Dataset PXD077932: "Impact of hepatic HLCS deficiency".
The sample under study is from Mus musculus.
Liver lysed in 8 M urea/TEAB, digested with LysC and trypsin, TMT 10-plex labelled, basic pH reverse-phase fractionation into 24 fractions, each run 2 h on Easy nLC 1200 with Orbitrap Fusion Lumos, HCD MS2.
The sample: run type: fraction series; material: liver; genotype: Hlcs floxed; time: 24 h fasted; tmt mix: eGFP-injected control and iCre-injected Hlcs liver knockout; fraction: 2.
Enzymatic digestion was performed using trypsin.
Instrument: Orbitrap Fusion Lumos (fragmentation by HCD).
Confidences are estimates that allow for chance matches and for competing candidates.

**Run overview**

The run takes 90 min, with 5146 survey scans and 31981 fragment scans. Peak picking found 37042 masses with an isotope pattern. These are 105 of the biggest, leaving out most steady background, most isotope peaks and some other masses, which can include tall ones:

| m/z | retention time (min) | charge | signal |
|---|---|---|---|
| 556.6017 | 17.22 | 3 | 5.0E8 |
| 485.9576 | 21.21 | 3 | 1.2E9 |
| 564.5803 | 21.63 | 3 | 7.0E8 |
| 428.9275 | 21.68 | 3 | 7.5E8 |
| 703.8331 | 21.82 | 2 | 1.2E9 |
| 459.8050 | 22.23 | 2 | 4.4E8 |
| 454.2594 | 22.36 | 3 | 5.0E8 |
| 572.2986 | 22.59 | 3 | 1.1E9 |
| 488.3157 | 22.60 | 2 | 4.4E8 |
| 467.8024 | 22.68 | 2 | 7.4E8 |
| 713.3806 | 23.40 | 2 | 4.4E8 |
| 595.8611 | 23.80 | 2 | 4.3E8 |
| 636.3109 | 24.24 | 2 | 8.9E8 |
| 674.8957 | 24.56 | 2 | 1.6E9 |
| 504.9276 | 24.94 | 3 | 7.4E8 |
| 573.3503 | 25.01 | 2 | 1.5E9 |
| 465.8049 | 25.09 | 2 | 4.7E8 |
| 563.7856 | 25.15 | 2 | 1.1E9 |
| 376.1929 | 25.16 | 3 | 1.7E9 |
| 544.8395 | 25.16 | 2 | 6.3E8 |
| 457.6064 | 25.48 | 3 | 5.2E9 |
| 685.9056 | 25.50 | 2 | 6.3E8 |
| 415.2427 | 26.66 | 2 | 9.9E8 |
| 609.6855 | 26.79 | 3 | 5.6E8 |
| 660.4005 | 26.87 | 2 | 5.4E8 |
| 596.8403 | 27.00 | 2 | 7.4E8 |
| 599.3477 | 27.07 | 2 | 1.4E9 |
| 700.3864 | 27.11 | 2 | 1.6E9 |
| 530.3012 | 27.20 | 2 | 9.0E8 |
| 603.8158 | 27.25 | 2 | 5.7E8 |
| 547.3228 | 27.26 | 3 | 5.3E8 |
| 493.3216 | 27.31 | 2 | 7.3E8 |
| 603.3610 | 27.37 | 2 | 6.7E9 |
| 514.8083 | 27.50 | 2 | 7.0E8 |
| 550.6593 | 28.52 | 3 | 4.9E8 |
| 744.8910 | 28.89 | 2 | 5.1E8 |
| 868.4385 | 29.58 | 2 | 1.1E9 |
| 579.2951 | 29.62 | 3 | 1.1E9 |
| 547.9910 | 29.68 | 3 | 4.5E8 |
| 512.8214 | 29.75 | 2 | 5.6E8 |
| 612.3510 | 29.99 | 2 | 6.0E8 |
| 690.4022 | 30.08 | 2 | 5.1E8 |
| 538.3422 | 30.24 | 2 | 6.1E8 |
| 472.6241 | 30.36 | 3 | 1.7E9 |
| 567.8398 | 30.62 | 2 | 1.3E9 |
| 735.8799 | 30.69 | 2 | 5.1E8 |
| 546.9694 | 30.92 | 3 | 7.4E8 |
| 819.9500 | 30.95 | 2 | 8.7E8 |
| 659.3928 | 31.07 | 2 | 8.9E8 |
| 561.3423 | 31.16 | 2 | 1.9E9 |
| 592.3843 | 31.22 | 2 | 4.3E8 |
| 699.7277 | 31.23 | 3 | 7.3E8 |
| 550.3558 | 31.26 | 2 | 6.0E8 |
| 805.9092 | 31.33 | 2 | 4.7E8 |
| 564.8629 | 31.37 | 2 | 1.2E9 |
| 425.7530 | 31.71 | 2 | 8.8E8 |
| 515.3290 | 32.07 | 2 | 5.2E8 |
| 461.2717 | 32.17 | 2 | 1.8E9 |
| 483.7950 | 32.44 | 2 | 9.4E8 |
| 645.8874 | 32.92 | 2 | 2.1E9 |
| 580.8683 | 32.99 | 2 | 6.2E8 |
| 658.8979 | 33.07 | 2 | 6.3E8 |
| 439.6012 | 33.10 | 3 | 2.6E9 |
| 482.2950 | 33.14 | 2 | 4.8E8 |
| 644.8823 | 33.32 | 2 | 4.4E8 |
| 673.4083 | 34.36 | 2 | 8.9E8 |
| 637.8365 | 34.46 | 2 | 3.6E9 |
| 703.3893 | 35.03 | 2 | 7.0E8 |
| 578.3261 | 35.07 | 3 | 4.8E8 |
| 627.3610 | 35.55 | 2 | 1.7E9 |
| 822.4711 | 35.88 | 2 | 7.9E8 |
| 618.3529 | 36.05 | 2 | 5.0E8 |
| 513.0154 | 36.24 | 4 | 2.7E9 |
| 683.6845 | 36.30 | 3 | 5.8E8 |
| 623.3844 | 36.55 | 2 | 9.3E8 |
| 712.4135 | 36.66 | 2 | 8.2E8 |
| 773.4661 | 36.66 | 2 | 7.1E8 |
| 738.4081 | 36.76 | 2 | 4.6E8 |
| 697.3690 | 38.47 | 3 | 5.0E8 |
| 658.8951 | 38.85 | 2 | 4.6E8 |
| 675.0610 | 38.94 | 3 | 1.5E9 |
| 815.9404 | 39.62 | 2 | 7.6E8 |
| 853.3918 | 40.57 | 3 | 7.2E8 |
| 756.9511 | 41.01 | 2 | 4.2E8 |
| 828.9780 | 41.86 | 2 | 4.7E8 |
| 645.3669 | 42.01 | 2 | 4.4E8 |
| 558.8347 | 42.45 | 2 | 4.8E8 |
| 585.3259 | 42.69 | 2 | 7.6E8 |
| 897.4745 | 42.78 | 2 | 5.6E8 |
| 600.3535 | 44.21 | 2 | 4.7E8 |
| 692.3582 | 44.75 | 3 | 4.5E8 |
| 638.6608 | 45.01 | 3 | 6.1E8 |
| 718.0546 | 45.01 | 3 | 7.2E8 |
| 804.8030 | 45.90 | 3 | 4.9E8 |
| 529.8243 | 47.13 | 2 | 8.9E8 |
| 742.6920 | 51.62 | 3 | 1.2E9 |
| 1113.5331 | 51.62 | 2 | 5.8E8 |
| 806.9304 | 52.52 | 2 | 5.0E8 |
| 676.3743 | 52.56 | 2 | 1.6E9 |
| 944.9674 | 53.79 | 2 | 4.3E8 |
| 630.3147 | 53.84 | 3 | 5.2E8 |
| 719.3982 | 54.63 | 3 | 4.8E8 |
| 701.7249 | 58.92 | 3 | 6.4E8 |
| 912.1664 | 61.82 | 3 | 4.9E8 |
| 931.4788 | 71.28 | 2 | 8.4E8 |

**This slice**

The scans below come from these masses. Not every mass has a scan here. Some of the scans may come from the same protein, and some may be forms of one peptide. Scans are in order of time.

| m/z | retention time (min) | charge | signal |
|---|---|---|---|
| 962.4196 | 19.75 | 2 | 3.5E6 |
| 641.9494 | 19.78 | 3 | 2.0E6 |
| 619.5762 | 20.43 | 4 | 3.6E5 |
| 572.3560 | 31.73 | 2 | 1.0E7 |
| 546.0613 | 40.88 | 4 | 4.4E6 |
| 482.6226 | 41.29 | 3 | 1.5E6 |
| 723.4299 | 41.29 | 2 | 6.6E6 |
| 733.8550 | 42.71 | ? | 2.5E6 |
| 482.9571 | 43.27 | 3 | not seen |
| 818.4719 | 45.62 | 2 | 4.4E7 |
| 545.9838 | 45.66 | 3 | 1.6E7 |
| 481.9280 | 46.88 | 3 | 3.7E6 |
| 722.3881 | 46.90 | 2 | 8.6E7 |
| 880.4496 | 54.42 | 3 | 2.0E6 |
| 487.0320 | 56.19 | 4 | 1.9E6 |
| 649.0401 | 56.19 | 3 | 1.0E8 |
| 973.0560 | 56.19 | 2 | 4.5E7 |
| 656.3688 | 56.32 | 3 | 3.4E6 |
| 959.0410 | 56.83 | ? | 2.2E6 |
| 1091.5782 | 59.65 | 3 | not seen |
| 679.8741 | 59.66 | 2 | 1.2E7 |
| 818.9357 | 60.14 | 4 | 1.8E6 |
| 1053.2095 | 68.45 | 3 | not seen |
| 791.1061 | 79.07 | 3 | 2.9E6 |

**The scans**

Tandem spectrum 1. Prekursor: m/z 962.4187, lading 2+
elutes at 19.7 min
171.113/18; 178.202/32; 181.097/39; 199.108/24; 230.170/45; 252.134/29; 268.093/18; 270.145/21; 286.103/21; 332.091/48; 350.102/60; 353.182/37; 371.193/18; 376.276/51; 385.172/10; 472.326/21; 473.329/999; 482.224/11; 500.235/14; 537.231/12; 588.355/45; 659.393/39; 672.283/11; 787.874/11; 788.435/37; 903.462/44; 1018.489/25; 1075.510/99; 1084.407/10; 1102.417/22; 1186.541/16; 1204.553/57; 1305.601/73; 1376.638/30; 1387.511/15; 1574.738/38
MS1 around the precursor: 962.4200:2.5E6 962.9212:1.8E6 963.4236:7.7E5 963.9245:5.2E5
Proposed peptide: DSM[Oxidation]PTATEGDDEADPK[TMT6plex]
Confidence: very strong
From: Selenocysteine-specific elongation factor (Eefsec, Q9JHW4)
Marked peaks:
y1: 376.28
y2: 473.33
y3: 588.36
y4: 659.39
y5: 788.44
y6: 903.46
y7: 1018.49
y8: 1075.51
y9: 1204.55
y10: 1305.60
y11: 1376.64
y13: 1574.74
y13++: 787.87
b3: 350.10
y9-H2O: 1186.54
b3-CH4SO: 286.10
b3-H2O: 332.09
b14-CH4SO: 1387.51
int PT-CO: 171.11
int PT-H2O: 181.10
int PT: 199.11
int PTA-H2O: 252.13
int PTA: 270.15
int PTAT: 371.19
int PTATE: 500.24
tag ion: 230.17

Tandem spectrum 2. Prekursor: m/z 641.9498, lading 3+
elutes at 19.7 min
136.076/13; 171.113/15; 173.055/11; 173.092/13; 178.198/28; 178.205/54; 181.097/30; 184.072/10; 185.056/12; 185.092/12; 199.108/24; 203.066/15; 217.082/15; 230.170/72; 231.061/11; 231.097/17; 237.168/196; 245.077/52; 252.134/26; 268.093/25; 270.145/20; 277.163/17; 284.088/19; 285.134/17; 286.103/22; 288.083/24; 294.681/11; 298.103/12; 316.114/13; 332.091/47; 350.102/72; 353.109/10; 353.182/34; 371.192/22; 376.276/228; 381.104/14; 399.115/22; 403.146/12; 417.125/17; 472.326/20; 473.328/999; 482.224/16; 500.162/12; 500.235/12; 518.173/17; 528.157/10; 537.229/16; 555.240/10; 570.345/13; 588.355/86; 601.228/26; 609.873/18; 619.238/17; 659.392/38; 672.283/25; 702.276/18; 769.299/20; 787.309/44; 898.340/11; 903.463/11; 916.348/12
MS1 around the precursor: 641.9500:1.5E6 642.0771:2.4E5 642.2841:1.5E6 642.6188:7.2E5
Same neutral mass as scan 1, at another charge and at about the same time. Shared peaks include scan 1's b3, y1, y2, y3, y4 and y6.
Proposed peptide: DSM[Oxidation]PTATEGDDEADPK[TMT6plex]
Confidence: very strong
From: Selenocysteine-specific elongation factor (Eefsec, Q9JHW4)
Marked peaks:
y1: 376.28
y2: 473.33
y2++: 237.17
y3: 588.36
y3++: 294.68
y4: 659.39
y6: 903.46
b2: 203.07
b3: 350.10
b6: 619.24
y3-H2O: 570.35
b2-H2O: 185.06
b3-CH4SO: 286.10
b3-H2O: 332.09
b6-CH4SO: 555.24
b6-H2O: 601.23
b7-H2O: 702.28
int PT-CO: 171.11
int GD: 173.06
int TA: 173.09
int PT-H2O: 181.10
int PT: 199.11
int DE-CO: 217.08
int DD: 231.06
int TE: 231.10
int DE: 245.08
int PTA-H2O: 252.13
int PTA: 270.15
int GDD: 288.08
int DEA-H2O: 298.10
int DEA: 316.11
int PTAT: 371.19
int TEGD: 403.15
int EGDD: 417.13
int PTATE: 500.24
tag ion: 230.17

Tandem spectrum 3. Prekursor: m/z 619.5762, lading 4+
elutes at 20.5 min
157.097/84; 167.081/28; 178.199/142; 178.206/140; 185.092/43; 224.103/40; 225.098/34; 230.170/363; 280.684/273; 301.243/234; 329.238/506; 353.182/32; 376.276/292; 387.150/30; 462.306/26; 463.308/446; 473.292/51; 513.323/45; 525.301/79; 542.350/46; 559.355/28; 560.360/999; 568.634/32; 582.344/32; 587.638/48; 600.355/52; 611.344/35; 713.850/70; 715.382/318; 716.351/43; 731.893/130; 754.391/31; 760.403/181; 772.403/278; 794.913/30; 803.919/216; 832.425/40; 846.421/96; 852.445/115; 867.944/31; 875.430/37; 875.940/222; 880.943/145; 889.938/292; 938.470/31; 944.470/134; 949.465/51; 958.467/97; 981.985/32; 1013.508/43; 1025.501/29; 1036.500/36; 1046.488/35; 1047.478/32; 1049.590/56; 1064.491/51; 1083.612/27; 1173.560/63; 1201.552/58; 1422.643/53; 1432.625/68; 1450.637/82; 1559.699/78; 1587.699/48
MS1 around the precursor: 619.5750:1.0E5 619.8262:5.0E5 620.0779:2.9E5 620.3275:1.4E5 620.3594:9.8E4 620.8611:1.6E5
Proposed peptide: [TMT6plex]-VPSSDGPSGPC[Carbamidomethyl]RPPASHPSK[TMT6plex]
Confidence: very strong
From: R3H and coiled-coil domain-containing protein 1 (R3hcc1, Q8BSI6)
Marked peaks:
y1: 376.28
y2: 463.31
y3: 560.36
y3++: 280.68
y8: 1049.59
y8++: 525.30
y11++: 731.89
y12++: 760.40
y13++: 803.92
y14++: 852.45
y14+++: 568.63
y15+++: 587.64
y16++: 938.47
y17++: 981.99
y18++: 1025.50
y19+++: 716.35
b1: 329.24
b3: 513.32
b4: 600.36
b5: 715.38
b6: 772.40
b9: 1013.51
b12++: 713.85
b15++: 846.42
b16++: 889.94
b17++: 958.47
y3-H2O: 542.35
y13-H2O++: 794.91
b4-H2O: 582.34
b6-H2O: 754.39
b17-H2O++: 949.47
a1: 301.24
int PS-CO: 157.10
int PS-H2O: 167.08
int PS: 185.09
int SH: 225.10
int PPAS: 353.18
int PSSD: 387.15
tag ion: 230.17

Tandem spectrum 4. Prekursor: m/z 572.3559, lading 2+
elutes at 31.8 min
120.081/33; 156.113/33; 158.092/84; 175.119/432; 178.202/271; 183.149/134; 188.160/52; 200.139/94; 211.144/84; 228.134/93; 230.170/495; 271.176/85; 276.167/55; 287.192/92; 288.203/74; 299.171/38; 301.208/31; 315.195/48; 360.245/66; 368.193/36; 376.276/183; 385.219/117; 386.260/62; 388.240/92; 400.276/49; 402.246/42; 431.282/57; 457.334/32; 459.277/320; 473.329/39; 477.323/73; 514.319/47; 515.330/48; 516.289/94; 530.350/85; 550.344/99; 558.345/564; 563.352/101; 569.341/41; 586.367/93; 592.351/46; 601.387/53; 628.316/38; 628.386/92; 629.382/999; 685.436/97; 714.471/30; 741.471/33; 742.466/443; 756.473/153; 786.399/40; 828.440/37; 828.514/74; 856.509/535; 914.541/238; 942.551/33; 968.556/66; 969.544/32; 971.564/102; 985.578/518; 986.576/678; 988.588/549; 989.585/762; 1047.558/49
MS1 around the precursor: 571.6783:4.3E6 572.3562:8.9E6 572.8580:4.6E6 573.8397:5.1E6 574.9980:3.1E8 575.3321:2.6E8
Proposed peptide: [TMT6plex]-GTAVALNIR
Confidence: very strong
From: UDP-glucuronosyltransferase (Ugt2b35, Q8BJL9)
Marked peaks:
y1: 175.12
y2: 288.20
y3: 402.25
y4: 515.33
y5: 586.37
y6: 685.44
y7: 756.47
b1: 287.19
b2: 388.24
b3: 459.28
b4: 558.35
b5: 629.38
b6: 742.47
b7: 856.51
y1-NH3: 158.09
y2-NH3: 271.18
y3-NH3: 385.22
y5-NH3: 569.34
a2: 360.25
a3: 431.28
a4: 530.35
a5: 601.39
a6: 714.47
a7: 828.51
p-H2O++: 563.35
int LN-CO: 200.14
int LN: 228.13
int ALN: 299.17
tag ion: 230.17

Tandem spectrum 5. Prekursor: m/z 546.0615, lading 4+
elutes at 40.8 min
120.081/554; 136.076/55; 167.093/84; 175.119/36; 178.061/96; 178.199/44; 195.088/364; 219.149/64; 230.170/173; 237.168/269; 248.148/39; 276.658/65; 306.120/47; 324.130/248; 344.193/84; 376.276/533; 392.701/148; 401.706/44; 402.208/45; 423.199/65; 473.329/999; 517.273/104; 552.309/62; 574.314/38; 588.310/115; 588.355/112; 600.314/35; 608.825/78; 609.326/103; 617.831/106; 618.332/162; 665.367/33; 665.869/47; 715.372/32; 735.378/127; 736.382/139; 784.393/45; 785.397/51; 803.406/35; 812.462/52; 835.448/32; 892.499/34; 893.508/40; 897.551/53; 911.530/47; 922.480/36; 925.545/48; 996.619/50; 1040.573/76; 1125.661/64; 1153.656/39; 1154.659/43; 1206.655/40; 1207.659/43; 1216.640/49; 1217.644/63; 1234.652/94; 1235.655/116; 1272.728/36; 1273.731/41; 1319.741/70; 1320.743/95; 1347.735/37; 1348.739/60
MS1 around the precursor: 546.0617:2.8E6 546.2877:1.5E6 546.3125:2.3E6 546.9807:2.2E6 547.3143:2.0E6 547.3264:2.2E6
Proposed peptide: GHEVTVLRPSASIFVDPK[TMT6plex]
Confidence: very strong
From: UDP-glucuronosyltransferase (Ugt2b35, Q8BJL9)
Marked peaks:
y1: 376.28
y2: 473.33
y2++: 237.17
y3: 588.36
b2: 195.09
b3: 324.13
b4: 423.20
b8: 892.50
b11++: 574.31
b12: 1234.65
b12++: 617.83
b13: 1347.74
b3-H2O: 306.12
b12-H2O: 1216.64
b12-H2O++: 608.83
b13-H2O++: 665.37
a2: 167.09
a12: 1206.66
a13: 1319.74
imm. F: 120.08
tag ion: 230.17
b12-H2O++ isotope: 609.33
b13-H2O++ isotope: 665.87
a12 isotope: 1207.66
b12-H2O isotope: 1217.64
b12 isotope: 1235.66
a13 isotope: 1320.74
b13 isotope: 1348.74

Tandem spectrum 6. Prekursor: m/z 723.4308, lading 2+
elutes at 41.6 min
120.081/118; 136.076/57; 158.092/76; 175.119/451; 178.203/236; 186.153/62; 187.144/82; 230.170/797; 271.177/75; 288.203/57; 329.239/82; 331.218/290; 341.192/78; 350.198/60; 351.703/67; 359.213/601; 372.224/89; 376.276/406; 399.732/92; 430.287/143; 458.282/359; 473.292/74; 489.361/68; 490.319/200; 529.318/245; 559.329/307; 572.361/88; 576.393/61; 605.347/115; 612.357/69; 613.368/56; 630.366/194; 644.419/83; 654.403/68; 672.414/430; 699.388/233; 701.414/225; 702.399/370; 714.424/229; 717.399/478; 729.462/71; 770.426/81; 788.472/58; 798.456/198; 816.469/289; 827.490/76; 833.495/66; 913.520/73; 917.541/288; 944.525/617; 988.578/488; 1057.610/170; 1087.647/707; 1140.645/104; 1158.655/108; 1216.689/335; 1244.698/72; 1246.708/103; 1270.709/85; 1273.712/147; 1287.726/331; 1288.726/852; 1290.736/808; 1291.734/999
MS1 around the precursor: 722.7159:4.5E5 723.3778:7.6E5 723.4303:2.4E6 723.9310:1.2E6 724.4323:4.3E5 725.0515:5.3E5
Proposed peptide: [TMT6plex]-EVATSVQLTLR
Confidence: very strong
From: Uricase (Uox, P25688)
Marked peaks:
y1: 175.12
y2: 288.20
y6: 729.46
y8: 917.54
y9: 988.58
y10: 1087.65
b1: 359.21
b2: 458.28
b3: 529.32
b4: 630.37
b5: 717.40
b6: 816.47
b7: 944.53
b8: 1057.61
b9: 1158.66
y1-NH3: 158.09
y2-NH3: 271.18
y3-NH3: 372.22
y5-NH3: 613.37
b4-H2O: 612.36
b5-H2O: 699.39
b6-H2O: 798.46
b9-H2O: 1140.65
a1: 331.22
a2: 430.29
a6: 788.47
p-H2O++: 714.42
tag ion: 230.17

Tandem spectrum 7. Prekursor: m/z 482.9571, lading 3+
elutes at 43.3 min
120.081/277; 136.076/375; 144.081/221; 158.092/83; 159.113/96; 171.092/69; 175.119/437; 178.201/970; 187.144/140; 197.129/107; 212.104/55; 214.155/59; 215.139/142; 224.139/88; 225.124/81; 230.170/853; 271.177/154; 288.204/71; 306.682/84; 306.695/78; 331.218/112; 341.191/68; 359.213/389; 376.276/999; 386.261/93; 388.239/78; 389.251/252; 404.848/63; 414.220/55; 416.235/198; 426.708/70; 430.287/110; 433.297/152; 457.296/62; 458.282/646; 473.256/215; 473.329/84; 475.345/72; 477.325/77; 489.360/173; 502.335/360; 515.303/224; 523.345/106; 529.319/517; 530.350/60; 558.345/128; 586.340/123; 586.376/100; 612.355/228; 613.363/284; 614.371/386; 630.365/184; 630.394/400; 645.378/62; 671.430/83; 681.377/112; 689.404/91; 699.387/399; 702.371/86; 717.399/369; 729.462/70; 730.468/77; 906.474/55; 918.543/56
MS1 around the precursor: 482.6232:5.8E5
Proposed peptide: [TMT6plex]-EVATSVQLTLR selected as M+1
Confidence: very strong
From: Uricase (Uox, P25688)
Marked peaks:
y1: 175.12
y2: 288.20
y3: 389.25
y4: 502.34
y5: 630.39
y6: 729.46
b1: 359.21
b2: 458.28
b3: 529.32
b4: 630.37
b5: 717.40
y1-NH3: 158.09
y2-NH3: 271.18
y5-NH3: 613.36
y5-H2O++: 306.70
b4-H2O: 612.36
b5-H2O: 699.39
a1: 331.22
a2: 430.29
a5: 689.40
tag ion: 230.17
y5-NH3 isotope: 614.37
y6 isotope: 730.47

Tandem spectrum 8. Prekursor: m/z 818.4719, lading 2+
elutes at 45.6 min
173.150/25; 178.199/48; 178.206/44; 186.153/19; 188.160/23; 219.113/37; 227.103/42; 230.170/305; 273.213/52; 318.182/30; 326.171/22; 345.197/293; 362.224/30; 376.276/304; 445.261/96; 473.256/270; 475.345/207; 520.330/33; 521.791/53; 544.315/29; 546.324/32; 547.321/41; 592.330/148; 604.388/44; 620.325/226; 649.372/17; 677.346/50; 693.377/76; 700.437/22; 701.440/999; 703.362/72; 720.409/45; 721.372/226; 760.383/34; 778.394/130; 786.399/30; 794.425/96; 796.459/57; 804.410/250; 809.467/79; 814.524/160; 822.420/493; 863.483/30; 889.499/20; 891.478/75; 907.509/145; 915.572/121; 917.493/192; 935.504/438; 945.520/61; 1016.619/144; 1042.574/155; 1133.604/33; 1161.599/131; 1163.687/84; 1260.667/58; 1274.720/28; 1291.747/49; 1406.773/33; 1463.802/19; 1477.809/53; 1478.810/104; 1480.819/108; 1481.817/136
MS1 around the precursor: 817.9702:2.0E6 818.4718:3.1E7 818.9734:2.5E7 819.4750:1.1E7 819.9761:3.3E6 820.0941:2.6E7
Proposed peptide: [TMT6plex]-DQFTTLPEVK[TMT6plex]
Confidence: very strong
From: Uricase (Uox, P25688)
Marked peaks:
y1: 376.28
y2: 475.35
y3: 604.39
y4: 701.44
y5: 814.52
y6: 915.57
y7: 1016.62
y8: 1163.69
y9: 1291.75
b1: 345.20
b2: 473.26
b3: 620.33
b4: 721.37
b5: 822.42
b6: 935.50
b8: 1161.60
b9: 1260.67
y9-NH3: 1274.72
b4-H2O: 703.36
b5-H2O: 804.41
b6-H2O: 917.49
a2: 445.26
a3: 592.33
a4: 693.38
a5: 794.43
a6: 907.51
a8: 1133.60
p-H2O++: 809.47
int PE: 227.10
int PEV: 326.17
tag ion: 230.17

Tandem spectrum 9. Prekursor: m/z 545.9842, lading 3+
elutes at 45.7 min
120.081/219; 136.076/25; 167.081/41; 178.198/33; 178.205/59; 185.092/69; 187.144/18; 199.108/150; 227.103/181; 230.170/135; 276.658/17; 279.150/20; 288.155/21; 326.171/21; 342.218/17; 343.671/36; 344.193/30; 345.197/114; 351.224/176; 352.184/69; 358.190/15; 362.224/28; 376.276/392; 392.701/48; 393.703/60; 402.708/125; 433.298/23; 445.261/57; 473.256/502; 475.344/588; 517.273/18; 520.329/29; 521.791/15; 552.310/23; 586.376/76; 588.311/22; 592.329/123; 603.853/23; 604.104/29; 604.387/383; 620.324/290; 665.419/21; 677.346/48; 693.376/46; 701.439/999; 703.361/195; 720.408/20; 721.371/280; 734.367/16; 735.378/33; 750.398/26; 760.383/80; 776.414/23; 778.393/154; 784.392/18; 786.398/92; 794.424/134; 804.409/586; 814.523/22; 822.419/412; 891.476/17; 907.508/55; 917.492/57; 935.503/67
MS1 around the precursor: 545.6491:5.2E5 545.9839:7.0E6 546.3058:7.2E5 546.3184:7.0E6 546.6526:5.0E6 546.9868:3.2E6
Same neutral mass as scan 8, at another charge and at about the same time. The peaks in common include that scan's b4, b5, b6, y1, y2, y3, y4 and y5.
Proposed peptide: [TMT6plex]-DQFTTLPEVK[TMT6plex]
Confidence: very strong
From: Uricase (Uox, P25688)
Marked peaks:
y1: 376.28
y2: 475.34
y3: 604.39
y4: 701.44
y4++: 351.22
y5: 814.52
b1: 345.20
b2: 473.26
b3: 620.32
b4: 721.37
b5: 822.42
b6: 935.50
y3-H2O: 586.38
y4-H2O++: 342.22
b4-H2O: 703.36
b5-H2O: 804.41
b6-H2O: 917.49
a2: 445.26
a3: 592.33
a4: 693.38
a5: 794.42
a6: 907.51
int PE-CO: 199.11
int PE: 227.10
int PEV: 326.17
imm. F: 120.08
tag ion: 230.17

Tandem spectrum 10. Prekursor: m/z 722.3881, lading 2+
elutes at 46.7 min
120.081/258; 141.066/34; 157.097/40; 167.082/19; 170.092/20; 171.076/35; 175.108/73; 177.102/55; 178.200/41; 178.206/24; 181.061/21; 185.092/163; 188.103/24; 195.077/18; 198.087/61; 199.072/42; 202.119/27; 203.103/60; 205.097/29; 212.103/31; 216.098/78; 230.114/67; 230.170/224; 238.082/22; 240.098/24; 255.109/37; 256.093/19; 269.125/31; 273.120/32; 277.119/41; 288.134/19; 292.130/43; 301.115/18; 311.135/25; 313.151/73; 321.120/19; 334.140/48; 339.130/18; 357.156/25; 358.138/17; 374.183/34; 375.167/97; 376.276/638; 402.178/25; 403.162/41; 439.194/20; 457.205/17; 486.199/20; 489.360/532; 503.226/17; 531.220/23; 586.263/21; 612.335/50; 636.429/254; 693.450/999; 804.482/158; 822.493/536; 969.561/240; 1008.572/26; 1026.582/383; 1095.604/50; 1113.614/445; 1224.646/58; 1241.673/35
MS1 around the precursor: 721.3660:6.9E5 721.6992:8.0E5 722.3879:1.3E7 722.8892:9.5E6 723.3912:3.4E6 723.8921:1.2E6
Proposed peptide: TTQSGFEGFLK[TMT6plex]
Confidence: very strong
From: Uricase (Uox, P25688)
Marked peaks:
y1: 376.28
y2: 489.36
y3: 636.43
y4: 693.45
y5: 822.49
y6: 969.56
y7: 1026.58
y8: 1113.61
y9: 1241.67
b2: 203.10
y5-H2O: 804.48
y7-H2O: 1008.57
y8-H2O: 1095.60
y9-NH3: 1224.65
y9-H2O++: 612.34
b2-H2O: 185.09
b3-H2O: 313.15
b5-H2O: 457.21
a2: 175.11
int GF-CO: 177.10
int QS-CO: 188.10
int QS-H2O: 198.09
int TQ-CO: 202.12
int GF: 205.10
int TQ-H2O: 212.10
int QS: 216.10
int TQ: 230.11
int QSG-H2O: 255.11
int QSG: 273.12
int FE: 277.12
int SGF: 292.13
int GFE: 334.14
imm. F: 120.08
tag ion: 230.17

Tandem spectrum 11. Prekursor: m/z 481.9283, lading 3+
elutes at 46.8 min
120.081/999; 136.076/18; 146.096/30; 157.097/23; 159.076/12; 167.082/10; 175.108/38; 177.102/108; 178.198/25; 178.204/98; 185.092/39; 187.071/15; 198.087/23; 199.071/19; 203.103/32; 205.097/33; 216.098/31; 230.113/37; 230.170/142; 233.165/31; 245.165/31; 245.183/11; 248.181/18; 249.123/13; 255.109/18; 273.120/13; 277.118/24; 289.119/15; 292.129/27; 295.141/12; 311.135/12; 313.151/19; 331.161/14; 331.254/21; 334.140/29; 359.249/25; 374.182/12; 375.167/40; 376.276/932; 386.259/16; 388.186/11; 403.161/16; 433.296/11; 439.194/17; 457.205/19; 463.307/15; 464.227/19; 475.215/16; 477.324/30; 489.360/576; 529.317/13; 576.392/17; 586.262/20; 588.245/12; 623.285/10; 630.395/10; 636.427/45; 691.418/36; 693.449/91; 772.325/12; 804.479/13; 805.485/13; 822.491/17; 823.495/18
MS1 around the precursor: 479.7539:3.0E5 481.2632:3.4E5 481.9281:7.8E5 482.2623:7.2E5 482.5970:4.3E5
The same neutral mass as scan 10, in a different charge state and at about the same time. Recurring here: scan 10's b2, y1, y2, y3, y4 and y5.
Proposed peptide: TTQSGFEGFLK[TMT6plex]
Confidence: very strong
From: Uricase (Uox, P25688)
Marked peaks:
y1: 376.28
y2: 489.36
y2++: 245.18
y3: 636.43
y4: 693.45
y5: 822.49
b2: 203.10
b3: 331.16
b5: 475.22
y1-NH3: 359.25
y5-H2O: 804.48
b2-H2O: 185.09
b3-H2O: 313.15
b5-H2O: 457.21
a2: 175.11
int EG-CO: 159.08
int GF-CO: 177.10
int EG: 187.07
int QS-H2O: 198.09
int GF: 205.10
int QS: 216.10
int TQ: 230.11
int FE-CO: 249.12
int QSG-H2O: 255.11
int QSG: 273.12
int FE: 277.12
int SGF: 292.13
int GFE: 334.14
imm. F: 120.08
tag ion: 230.17
y5-H2O isotope: 805.49
y5 isotope: 823.50

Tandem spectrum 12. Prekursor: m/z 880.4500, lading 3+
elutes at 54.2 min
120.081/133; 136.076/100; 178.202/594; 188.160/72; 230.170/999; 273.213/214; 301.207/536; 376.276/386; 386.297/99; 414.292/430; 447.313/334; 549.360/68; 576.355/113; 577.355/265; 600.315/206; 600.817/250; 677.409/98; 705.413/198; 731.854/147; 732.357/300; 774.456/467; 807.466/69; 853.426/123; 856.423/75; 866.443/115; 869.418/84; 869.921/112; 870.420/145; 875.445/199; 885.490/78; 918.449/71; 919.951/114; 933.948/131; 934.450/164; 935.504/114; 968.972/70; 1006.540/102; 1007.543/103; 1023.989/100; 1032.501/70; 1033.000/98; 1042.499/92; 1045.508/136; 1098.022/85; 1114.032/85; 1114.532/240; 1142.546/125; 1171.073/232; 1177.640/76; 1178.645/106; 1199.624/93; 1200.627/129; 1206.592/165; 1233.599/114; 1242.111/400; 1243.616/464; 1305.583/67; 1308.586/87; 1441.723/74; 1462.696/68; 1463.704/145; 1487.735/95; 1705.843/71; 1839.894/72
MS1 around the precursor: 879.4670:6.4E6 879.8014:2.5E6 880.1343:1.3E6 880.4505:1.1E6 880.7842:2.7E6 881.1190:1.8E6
Proposed peptide: [TMT6plex]-ALYQTEAFTADFQQPTEAK[TMT6plex], carrying a sodium ion in place of a proton (+21.982 Da) at an undetermined site
Confidence: strong
From: Serine protease inhibitor A3K (Serpina3k, P07759)
Marked peaks:
y1: 376.28
y2: 447.31
y3: 576.36
y4: 677.41
y5: 774.46
y8: 1177.64
b1: 301.21
b2: 414.29
b3: 577.36
b4: 705.41
b6: 935.50
b7: 1006.54
b11: 1462.70
y6-NH3: 885.49
a1: 273.21
a2: 386.30
a3: 549.36
imm. F: 120.08
imm. Y: 136.08
tag ion: 230.17
b7 isotope: 1007.54
y8 isotope: 1178.65

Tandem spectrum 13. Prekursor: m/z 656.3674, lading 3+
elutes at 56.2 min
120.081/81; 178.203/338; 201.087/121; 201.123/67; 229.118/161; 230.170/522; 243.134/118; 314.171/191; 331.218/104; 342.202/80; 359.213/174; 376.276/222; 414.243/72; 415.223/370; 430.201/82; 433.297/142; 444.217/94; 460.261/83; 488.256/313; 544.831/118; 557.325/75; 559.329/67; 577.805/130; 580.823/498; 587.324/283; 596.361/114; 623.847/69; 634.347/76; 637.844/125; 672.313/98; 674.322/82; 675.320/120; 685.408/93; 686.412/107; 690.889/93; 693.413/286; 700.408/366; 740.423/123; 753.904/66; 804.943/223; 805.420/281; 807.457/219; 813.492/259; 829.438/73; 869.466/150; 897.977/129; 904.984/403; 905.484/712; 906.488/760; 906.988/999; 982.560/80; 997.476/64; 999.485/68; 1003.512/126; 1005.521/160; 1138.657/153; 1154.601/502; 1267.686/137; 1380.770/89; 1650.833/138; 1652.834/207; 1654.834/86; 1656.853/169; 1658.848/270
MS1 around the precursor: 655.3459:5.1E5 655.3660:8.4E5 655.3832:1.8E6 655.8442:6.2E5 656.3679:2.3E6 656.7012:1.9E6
Proposed peptide: no reliable match

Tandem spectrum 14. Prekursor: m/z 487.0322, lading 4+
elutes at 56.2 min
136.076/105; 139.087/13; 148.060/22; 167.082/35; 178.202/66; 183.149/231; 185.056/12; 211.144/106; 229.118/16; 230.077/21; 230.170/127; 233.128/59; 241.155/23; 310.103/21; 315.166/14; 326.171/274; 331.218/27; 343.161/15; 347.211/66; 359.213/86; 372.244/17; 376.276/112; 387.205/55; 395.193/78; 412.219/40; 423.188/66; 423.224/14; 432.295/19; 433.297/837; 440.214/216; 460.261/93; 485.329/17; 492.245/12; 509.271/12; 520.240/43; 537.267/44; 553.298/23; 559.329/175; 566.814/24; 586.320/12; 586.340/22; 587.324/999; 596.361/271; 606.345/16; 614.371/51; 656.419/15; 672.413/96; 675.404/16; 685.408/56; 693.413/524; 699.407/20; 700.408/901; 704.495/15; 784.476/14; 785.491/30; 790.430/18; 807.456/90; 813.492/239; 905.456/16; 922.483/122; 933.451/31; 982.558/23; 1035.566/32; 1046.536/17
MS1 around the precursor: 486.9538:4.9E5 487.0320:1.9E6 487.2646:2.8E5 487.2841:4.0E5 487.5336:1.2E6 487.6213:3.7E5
Proposed peptide: [TMT6plex]-EEVLLPLDNPYGK[TMT6plex]
Confidence: very strong
From: Uricase (Uox, P25688)
Marked peaks:
y1: 376.28
y2: 433.30
y3: 596.36
y4: 693.41
y4++: 347.21
y5: 807.46
y6: 922.48
y7: 1035.57
y8++: 566.81
b1: 359.21
b3: 587.32
b4: 700.41
b5: 813.49
y4-H2O: 675.40
y5-NH3: 790.43
y6-NH3: 905.46
a1: 331.22
a2: 460.26
a3: 559.33
a4: 672.41
int LP-CO: 183.15
int LP: 211.14
int EV: 229.12
int DN: 230.08
int PLD: 326.17
int LDN: 343.16
int PLDN: 440.21
int PLDNP: 537.27
imm. Y: 136.08
tag ion: 230.17

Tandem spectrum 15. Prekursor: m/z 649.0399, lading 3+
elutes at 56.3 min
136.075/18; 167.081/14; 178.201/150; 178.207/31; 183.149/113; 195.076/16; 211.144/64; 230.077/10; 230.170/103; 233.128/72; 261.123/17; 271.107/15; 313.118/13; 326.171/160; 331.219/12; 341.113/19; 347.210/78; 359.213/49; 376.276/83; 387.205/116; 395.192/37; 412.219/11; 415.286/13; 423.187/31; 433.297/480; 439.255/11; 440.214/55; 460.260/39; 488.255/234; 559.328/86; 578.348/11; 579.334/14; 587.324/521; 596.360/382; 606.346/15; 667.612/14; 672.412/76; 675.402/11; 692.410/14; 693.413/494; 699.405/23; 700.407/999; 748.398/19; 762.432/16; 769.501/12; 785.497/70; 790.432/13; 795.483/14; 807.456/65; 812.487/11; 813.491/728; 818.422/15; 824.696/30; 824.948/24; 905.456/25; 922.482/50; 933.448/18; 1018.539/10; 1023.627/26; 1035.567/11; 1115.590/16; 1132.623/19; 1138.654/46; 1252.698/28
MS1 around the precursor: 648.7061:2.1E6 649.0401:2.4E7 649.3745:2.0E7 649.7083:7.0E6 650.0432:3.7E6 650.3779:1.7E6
The same neutral mass as scan 14, in a different charge state and at about the same time. The peaks in common include scan 14's y1, y2, y3, y4, y4++, y5, y6 and y7.
Proposed peptide: [TMT6plex]-EEVLLPLDNPYGK[TMT6plex]
Confidence: very strong
From: Uricase (Uox, P25688)
Marked peaks:
y1: 376.28
y2: 433.30
y3: 596.36
y4: 693.41
y4++: 347.21
y5: 807.46
y6: 922.48
y7: 1035.57
y8: 1132.62
b1: 359.21
b2: 488.26
b3: 587.32
b4: 700.41
b5: 813.49
b7: 1023.63
b8: 1138.65
b9: 1252.70
y2-H2O: 415.29
y3-H2O: 578.35
y3-NH3: 579.33
y4-H2O: 675.40
y5-NH3: 790.43
y6-NH3: 905.46
y7-NH3: 1018.54
y8-NH3: 1115.59
b5-H2O: 795.48
a1: 331.22
a2: 460.26
a3: 559.33
a4: 672.41
a5: 785.50
int LP-CO: 183.15
int LP: 211.14
int DN: 230.08
int PY-CO: 233.13
int PY: 261.12
int PLD: 326.17
int LPLD: 439.26
int PLDN: 440.21
imm. Y: 136.08
tag ion: 230.17

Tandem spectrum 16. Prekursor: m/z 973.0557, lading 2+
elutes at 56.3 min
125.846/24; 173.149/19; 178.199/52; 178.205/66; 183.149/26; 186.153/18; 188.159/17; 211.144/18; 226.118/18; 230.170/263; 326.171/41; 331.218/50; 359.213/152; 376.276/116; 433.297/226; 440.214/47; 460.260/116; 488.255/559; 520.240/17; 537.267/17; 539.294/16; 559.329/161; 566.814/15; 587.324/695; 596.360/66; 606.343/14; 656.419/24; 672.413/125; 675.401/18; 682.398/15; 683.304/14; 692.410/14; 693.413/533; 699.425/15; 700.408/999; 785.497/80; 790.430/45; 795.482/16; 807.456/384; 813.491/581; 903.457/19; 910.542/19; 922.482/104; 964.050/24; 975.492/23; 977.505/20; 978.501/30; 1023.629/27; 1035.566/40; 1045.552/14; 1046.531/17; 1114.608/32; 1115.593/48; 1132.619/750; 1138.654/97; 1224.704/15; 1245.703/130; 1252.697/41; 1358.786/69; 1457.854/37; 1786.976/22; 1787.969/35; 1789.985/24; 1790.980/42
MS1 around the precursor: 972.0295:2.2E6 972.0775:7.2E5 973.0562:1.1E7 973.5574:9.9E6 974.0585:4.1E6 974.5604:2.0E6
The same neutral mass as scan 15, in a different charge state and at about the same time. Shared peaks include scan 15's y1, y2, y3, y4, y5, y6, y7 and y8.
Proposed peptide: [TMT6plex]-EEVLLPLDNPYGK[TMT6plex]
Confidence: very strong
From: Uricase (Uox, P25688)
Marked peaks:
y1: 376.28
y2: 433.30
y3: 596.36
y4: 693.41
y5: 807.46
y6: 922.48
y7: 1035.57
y8: 1132.62
y8++: 566.81
y9: 1245.70
y10: 1358.79
y11: 1457.85
b1: 359.21
b2: 488.26
b3: 587.32
b4: 700.41
b5: 813.49
b6: 910.54
b7: 1023.63
b8: 1138.65
b9: 1252.70
y4-H2O: 675.40
y5-NH3: 790.43
y8-H2O: 1114.61
y8-NH3: 1115.59
b4-H2O: 682.40
b5-H2O: 795.48
a1: 331.22
a2: 460.26
a3: 559.33
a4: 672.41
a5: 785.50
a9: 1224.70
p-H2O++: 964.05
int LP-CO: 183.15
int LP: 211.14
int PLD: 326.17
int PLDN: 440.21
int PLDNP: 537.27
tag ion: 230.17

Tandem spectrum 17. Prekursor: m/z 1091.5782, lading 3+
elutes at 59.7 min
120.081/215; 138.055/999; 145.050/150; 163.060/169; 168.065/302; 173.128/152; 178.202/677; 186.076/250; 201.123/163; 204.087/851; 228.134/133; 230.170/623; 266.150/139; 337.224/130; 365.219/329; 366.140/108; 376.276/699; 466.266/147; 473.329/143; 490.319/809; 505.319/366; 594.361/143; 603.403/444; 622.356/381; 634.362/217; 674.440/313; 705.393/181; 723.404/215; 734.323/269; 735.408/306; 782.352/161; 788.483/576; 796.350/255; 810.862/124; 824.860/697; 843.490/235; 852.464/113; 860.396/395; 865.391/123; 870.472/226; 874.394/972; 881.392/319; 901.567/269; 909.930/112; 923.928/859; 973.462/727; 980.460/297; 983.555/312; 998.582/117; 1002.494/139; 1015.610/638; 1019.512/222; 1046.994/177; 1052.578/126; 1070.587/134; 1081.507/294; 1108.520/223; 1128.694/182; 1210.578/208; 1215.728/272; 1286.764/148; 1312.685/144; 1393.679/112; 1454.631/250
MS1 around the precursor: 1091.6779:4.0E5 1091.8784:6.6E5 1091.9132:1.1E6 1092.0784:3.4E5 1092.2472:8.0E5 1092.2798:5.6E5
Proposed peptide: TVPPAVTGVTFLSGGQSEEEASINLNAINK[TMT6plex]
Confidence: strong
From: Fructose-bisphosphate aldolase A (Aldoa, P05064)
Marked peaks:
y1: 376.28
y2: 490.32
y3: 603.40
y4: 674.44
y5: 788.48
y6: 901.57
y7: 1015.61
y8: 1128.69
y9: 1215.73
y10: 1286.76
b2: 201.12
b5: 466.27
b8: 723.40
b11: 1070.59
y7-NH3: 998.58
b8-H2O: 705.39
b11-H2O: 1052.58
a2: 173.13
int PPA: 266.15
int VPPA: 365.22
imm. F: 120.08
tag ion: 230.17

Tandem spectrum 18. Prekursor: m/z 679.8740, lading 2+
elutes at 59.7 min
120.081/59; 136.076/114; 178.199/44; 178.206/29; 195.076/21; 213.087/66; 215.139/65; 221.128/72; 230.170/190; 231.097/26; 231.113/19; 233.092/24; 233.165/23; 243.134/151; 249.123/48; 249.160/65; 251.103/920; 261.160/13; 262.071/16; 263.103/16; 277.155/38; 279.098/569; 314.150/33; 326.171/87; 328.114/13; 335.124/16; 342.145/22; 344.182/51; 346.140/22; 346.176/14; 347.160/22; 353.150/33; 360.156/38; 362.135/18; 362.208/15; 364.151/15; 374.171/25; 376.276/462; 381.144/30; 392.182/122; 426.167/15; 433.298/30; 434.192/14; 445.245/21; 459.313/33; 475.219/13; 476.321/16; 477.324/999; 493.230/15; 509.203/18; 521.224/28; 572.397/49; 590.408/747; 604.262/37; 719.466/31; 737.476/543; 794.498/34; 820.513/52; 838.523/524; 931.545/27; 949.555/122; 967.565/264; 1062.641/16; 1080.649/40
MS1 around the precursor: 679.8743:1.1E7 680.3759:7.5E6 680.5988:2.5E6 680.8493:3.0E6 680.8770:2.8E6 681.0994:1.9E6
Proposed peptide: DYLETFLTK[TMT6plex]
Confidence: very strong
From: UDP-glucuronosyltransferase (Ugt2b35, Q8BJL9)
Marked peaks:
y1: 376.28
y2: 477.32
y3: 590.41
y4: 737.48
y5: 838.52
y6: 967.57
y7: 1080.65
b2: 279.10
b3: 392.18
b4: 521.22
y2-H2O: 459.31
y3-H2O: 572.40
y4-H2O: 719.47
y5-H2O: 820.51
y6-H2O: 949.56
y7-H2O: 1062.64
b3-H2O: 374.17
b5-H2O: 604.26
a2: 251.10
a4: 493.23
int ET-H2O: 213.09
int LT: 215.14
int TF-CO: 221.13
int ET: 231.10
int TF-H2O: 231.11
int FL-CO: 233.17
int LE: 243.13
int TF: 249.12
int YL-CO: 249.16
int FL: 261.16
int YL: 277.16
int LET-H2O: 326.17
int LET: 344.18
int TFL: 362.21
imm. F: 120.08
imm. Y: 136.08
tag ion: 230.17

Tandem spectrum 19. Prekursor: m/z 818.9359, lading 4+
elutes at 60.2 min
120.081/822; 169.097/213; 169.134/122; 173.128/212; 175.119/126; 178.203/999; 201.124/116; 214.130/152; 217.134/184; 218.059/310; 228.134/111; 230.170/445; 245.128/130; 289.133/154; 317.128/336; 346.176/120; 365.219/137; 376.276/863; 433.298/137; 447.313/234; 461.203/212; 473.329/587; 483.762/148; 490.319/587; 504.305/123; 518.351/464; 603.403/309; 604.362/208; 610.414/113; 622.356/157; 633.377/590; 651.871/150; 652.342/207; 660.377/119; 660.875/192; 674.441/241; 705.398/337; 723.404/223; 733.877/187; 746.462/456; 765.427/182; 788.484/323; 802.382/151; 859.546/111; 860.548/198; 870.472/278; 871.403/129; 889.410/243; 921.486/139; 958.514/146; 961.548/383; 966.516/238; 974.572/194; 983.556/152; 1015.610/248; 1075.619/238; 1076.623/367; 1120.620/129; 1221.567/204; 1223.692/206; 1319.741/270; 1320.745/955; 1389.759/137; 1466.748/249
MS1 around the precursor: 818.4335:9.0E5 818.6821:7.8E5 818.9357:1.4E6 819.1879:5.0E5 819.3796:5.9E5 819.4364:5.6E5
Same neutral mass as scan 17, at another charge. Shared peaks include scan 17's b2, b8, y1, y2, y3, y4, y5 and y7.
Proposed peptide: TVPPAVTGVTFLSGGQSEEEASINLNAINK[TMT6plex]
Confidence: strong
From: Fructose-bisphosphate aldolase A (Aldoa, P05064)
Marked peaks:
y1: 376.28
y2: 490.32
y3: 603.40
y4: 674.44
y5: 788.48
y7: 1015.61
b2: 201.12
b8: 723.40
b8-H2O: 705.40
a2: 173.13
int VPPA: 365.22
imm. F: 120.08
tag ion: 230.17

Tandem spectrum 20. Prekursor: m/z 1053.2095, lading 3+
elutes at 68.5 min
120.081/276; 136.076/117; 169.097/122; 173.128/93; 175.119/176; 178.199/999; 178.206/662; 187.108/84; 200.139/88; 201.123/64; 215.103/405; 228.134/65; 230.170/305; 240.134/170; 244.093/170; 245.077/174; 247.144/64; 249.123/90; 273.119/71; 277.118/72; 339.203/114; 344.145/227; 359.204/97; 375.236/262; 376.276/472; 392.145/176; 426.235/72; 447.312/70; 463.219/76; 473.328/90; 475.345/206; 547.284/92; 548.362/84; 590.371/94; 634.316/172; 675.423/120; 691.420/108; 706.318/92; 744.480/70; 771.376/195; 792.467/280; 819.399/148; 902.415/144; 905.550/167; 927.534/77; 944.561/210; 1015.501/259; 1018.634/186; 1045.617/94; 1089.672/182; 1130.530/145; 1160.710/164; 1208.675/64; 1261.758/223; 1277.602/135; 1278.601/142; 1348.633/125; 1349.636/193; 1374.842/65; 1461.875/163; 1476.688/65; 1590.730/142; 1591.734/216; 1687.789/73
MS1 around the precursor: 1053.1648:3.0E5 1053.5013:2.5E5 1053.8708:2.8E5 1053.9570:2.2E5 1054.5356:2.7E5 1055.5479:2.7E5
Proposed peptide: unidentified

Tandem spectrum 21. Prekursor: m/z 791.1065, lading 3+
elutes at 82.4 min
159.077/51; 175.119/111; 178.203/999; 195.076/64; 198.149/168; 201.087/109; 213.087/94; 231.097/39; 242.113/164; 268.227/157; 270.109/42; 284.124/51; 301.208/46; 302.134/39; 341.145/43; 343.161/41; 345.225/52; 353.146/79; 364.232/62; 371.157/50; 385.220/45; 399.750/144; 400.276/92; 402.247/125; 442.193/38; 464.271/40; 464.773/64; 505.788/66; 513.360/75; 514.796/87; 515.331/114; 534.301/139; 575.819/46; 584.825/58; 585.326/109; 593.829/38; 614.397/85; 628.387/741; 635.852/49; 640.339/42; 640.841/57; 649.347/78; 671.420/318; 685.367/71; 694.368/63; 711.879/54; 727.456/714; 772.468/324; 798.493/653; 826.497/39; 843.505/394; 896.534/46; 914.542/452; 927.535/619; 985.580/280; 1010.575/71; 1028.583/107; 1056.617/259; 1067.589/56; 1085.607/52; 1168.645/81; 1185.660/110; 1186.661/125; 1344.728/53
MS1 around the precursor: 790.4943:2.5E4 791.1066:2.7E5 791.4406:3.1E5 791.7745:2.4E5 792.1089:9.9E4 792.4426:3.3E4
Proposed peptide: [TMT6plex]-AVLDVAETGTEAAAATGVIGGIR
Confidence: very strong
From: Serine protease inhibitor A3K (Serpina3k, P07759)
Marked peaks:
y1: 175.12
y3: 345.23
y4: 402.25
y5: 515.33
y6: 614.40
y7: 671.42
y8: 772.47
y9: 843.51
y10: 914.54
y11: 985.58
y12: 1056.62
y13: 1185.66
b1: 301.21
b2: 400.28
b3: 513.36
b4: 628.39
b5: 727.46
b6: 798.49
b7: 927.54
b8: 1028.58
b9: 1085.61
b10: 1186.66
y4-NH3: 385.22
y10-H2O: 896.53
y13-NH3++: 584.83
b8-H2O: 1010.58
b9-H2O: 1067.59
b10-H2O: 1168.65
int TG: 159.08
int AE: 201.09
int ET-H2O: 213.09
int ET: 231.10
int AET-H2O: 284.12
int AET: 302.13
int EAAA: 343.16

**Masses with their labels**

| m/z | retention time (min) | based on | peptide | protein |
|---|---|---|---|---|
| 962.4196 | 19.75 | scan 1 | DSM[Oxidation]PTATEGDDEADPK[TMT6plex] | Eefsec |
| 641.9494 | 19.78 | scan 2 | DSM[Oxidation]PTATEGDDEADPK[TMT6plex] | Eefsec |
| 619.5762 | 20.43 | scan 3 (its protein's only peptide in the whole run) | [TMT6plex]-VPSSDGPSGPC[Carbamidomethyl]RPPASHPSK[TMT6plex] | R3hcc1 (rests on one peptide) |
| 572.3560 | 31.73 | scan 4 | [TMT6plex]-GTAVALNIR | Ugt2b35 |
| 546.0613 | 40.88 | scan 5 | GHEVTVLRPSASIFVDPK[TMT6plex] | Ugt2b35 |
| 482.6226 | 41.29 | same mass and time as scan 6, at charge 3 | [TMT6plex]-EVATSVQLTLR | Uox |
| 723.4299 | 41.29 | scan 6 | [TMT6plex]-EVATSVQLTLR | Uox |
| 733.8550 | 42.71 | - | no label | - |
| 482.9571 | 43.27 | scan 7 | [TMT6plex]-EVATSVQLTLR selected as M+1 | Uox |
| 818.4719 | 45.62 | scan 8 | [TMT6plex]-DQFTTLPEVK[TMT6plex] | Uox |
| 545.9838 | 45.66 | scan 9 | [TMT6plex]-DQFTTLPEVK[TMT6plex] | Uox |
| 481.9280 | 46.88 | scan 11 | TTQSGFEGFLK[TMT6plex] | Uox |
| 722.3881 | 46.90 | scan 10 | TTQSGFEGFLK[TMT6plex] | Uox |
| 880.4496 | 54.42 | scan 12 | [TMT6plex]-ALYQTEAFTADFQQPTEAK[TMT6plex], carrying a sodium ion in place of a proton (+21.982 Da) at an undetermined site | Serpina3k |
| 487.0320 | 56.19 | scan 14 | [TMT6plex]-EEVLLPLDNPYGK[TMT6plex] | Uox |
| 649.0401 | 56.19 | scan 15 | [TMT6plex]-EEVLLPLDNPYGK[TMT6plex] | Uox |
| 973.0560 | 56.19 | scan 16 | [TMT6plex]-EEVLLPLDNPYGK[TMT6plex] | Uox |
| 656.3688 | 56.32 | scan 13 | no label | - |
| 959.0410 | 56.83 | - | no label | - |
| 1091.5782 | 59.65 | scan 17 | TVPPAVTGVTFLSGGQSEEEASINLNAINK[TMT6plex] | Aldoa |
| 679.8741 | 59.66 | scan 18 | DYLETFLTK[TMT6plex] | Ugt2b35 |
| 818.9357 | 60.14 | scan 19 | TVPPAVTGVTFLSGGQSEEEASINLNAINK[TMT6plex] | Aldoa |
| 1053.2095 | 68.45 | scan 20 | no label | - |
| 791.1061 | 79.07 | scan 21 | [TMT6plex]-AVLDVAETGTEAAAATGVIGGIR | Serpina3k |

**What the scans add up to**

- Scans 4, 5 and 18: 3 peptides of UDP-glucuronosyltransferase (Ugt2b35, Q8BJL9). These scans cover residues 50-67, 84-92 and 410-418 of its 529 residues.
- Scans 6, 7, 8, 9, 10, 11, 14, 15 and 16: 4 peptides of Uricase (Uox, P25688). These scans cover residues 42-52, 165-185 and 278-290 of its 303 residues.
- Scans 12 and 21: 2 peptides of Serine protease inhibitor A3K (Serpina3k, P07759). These scans cover residues 158-176 and 361-383 of its 418 residues.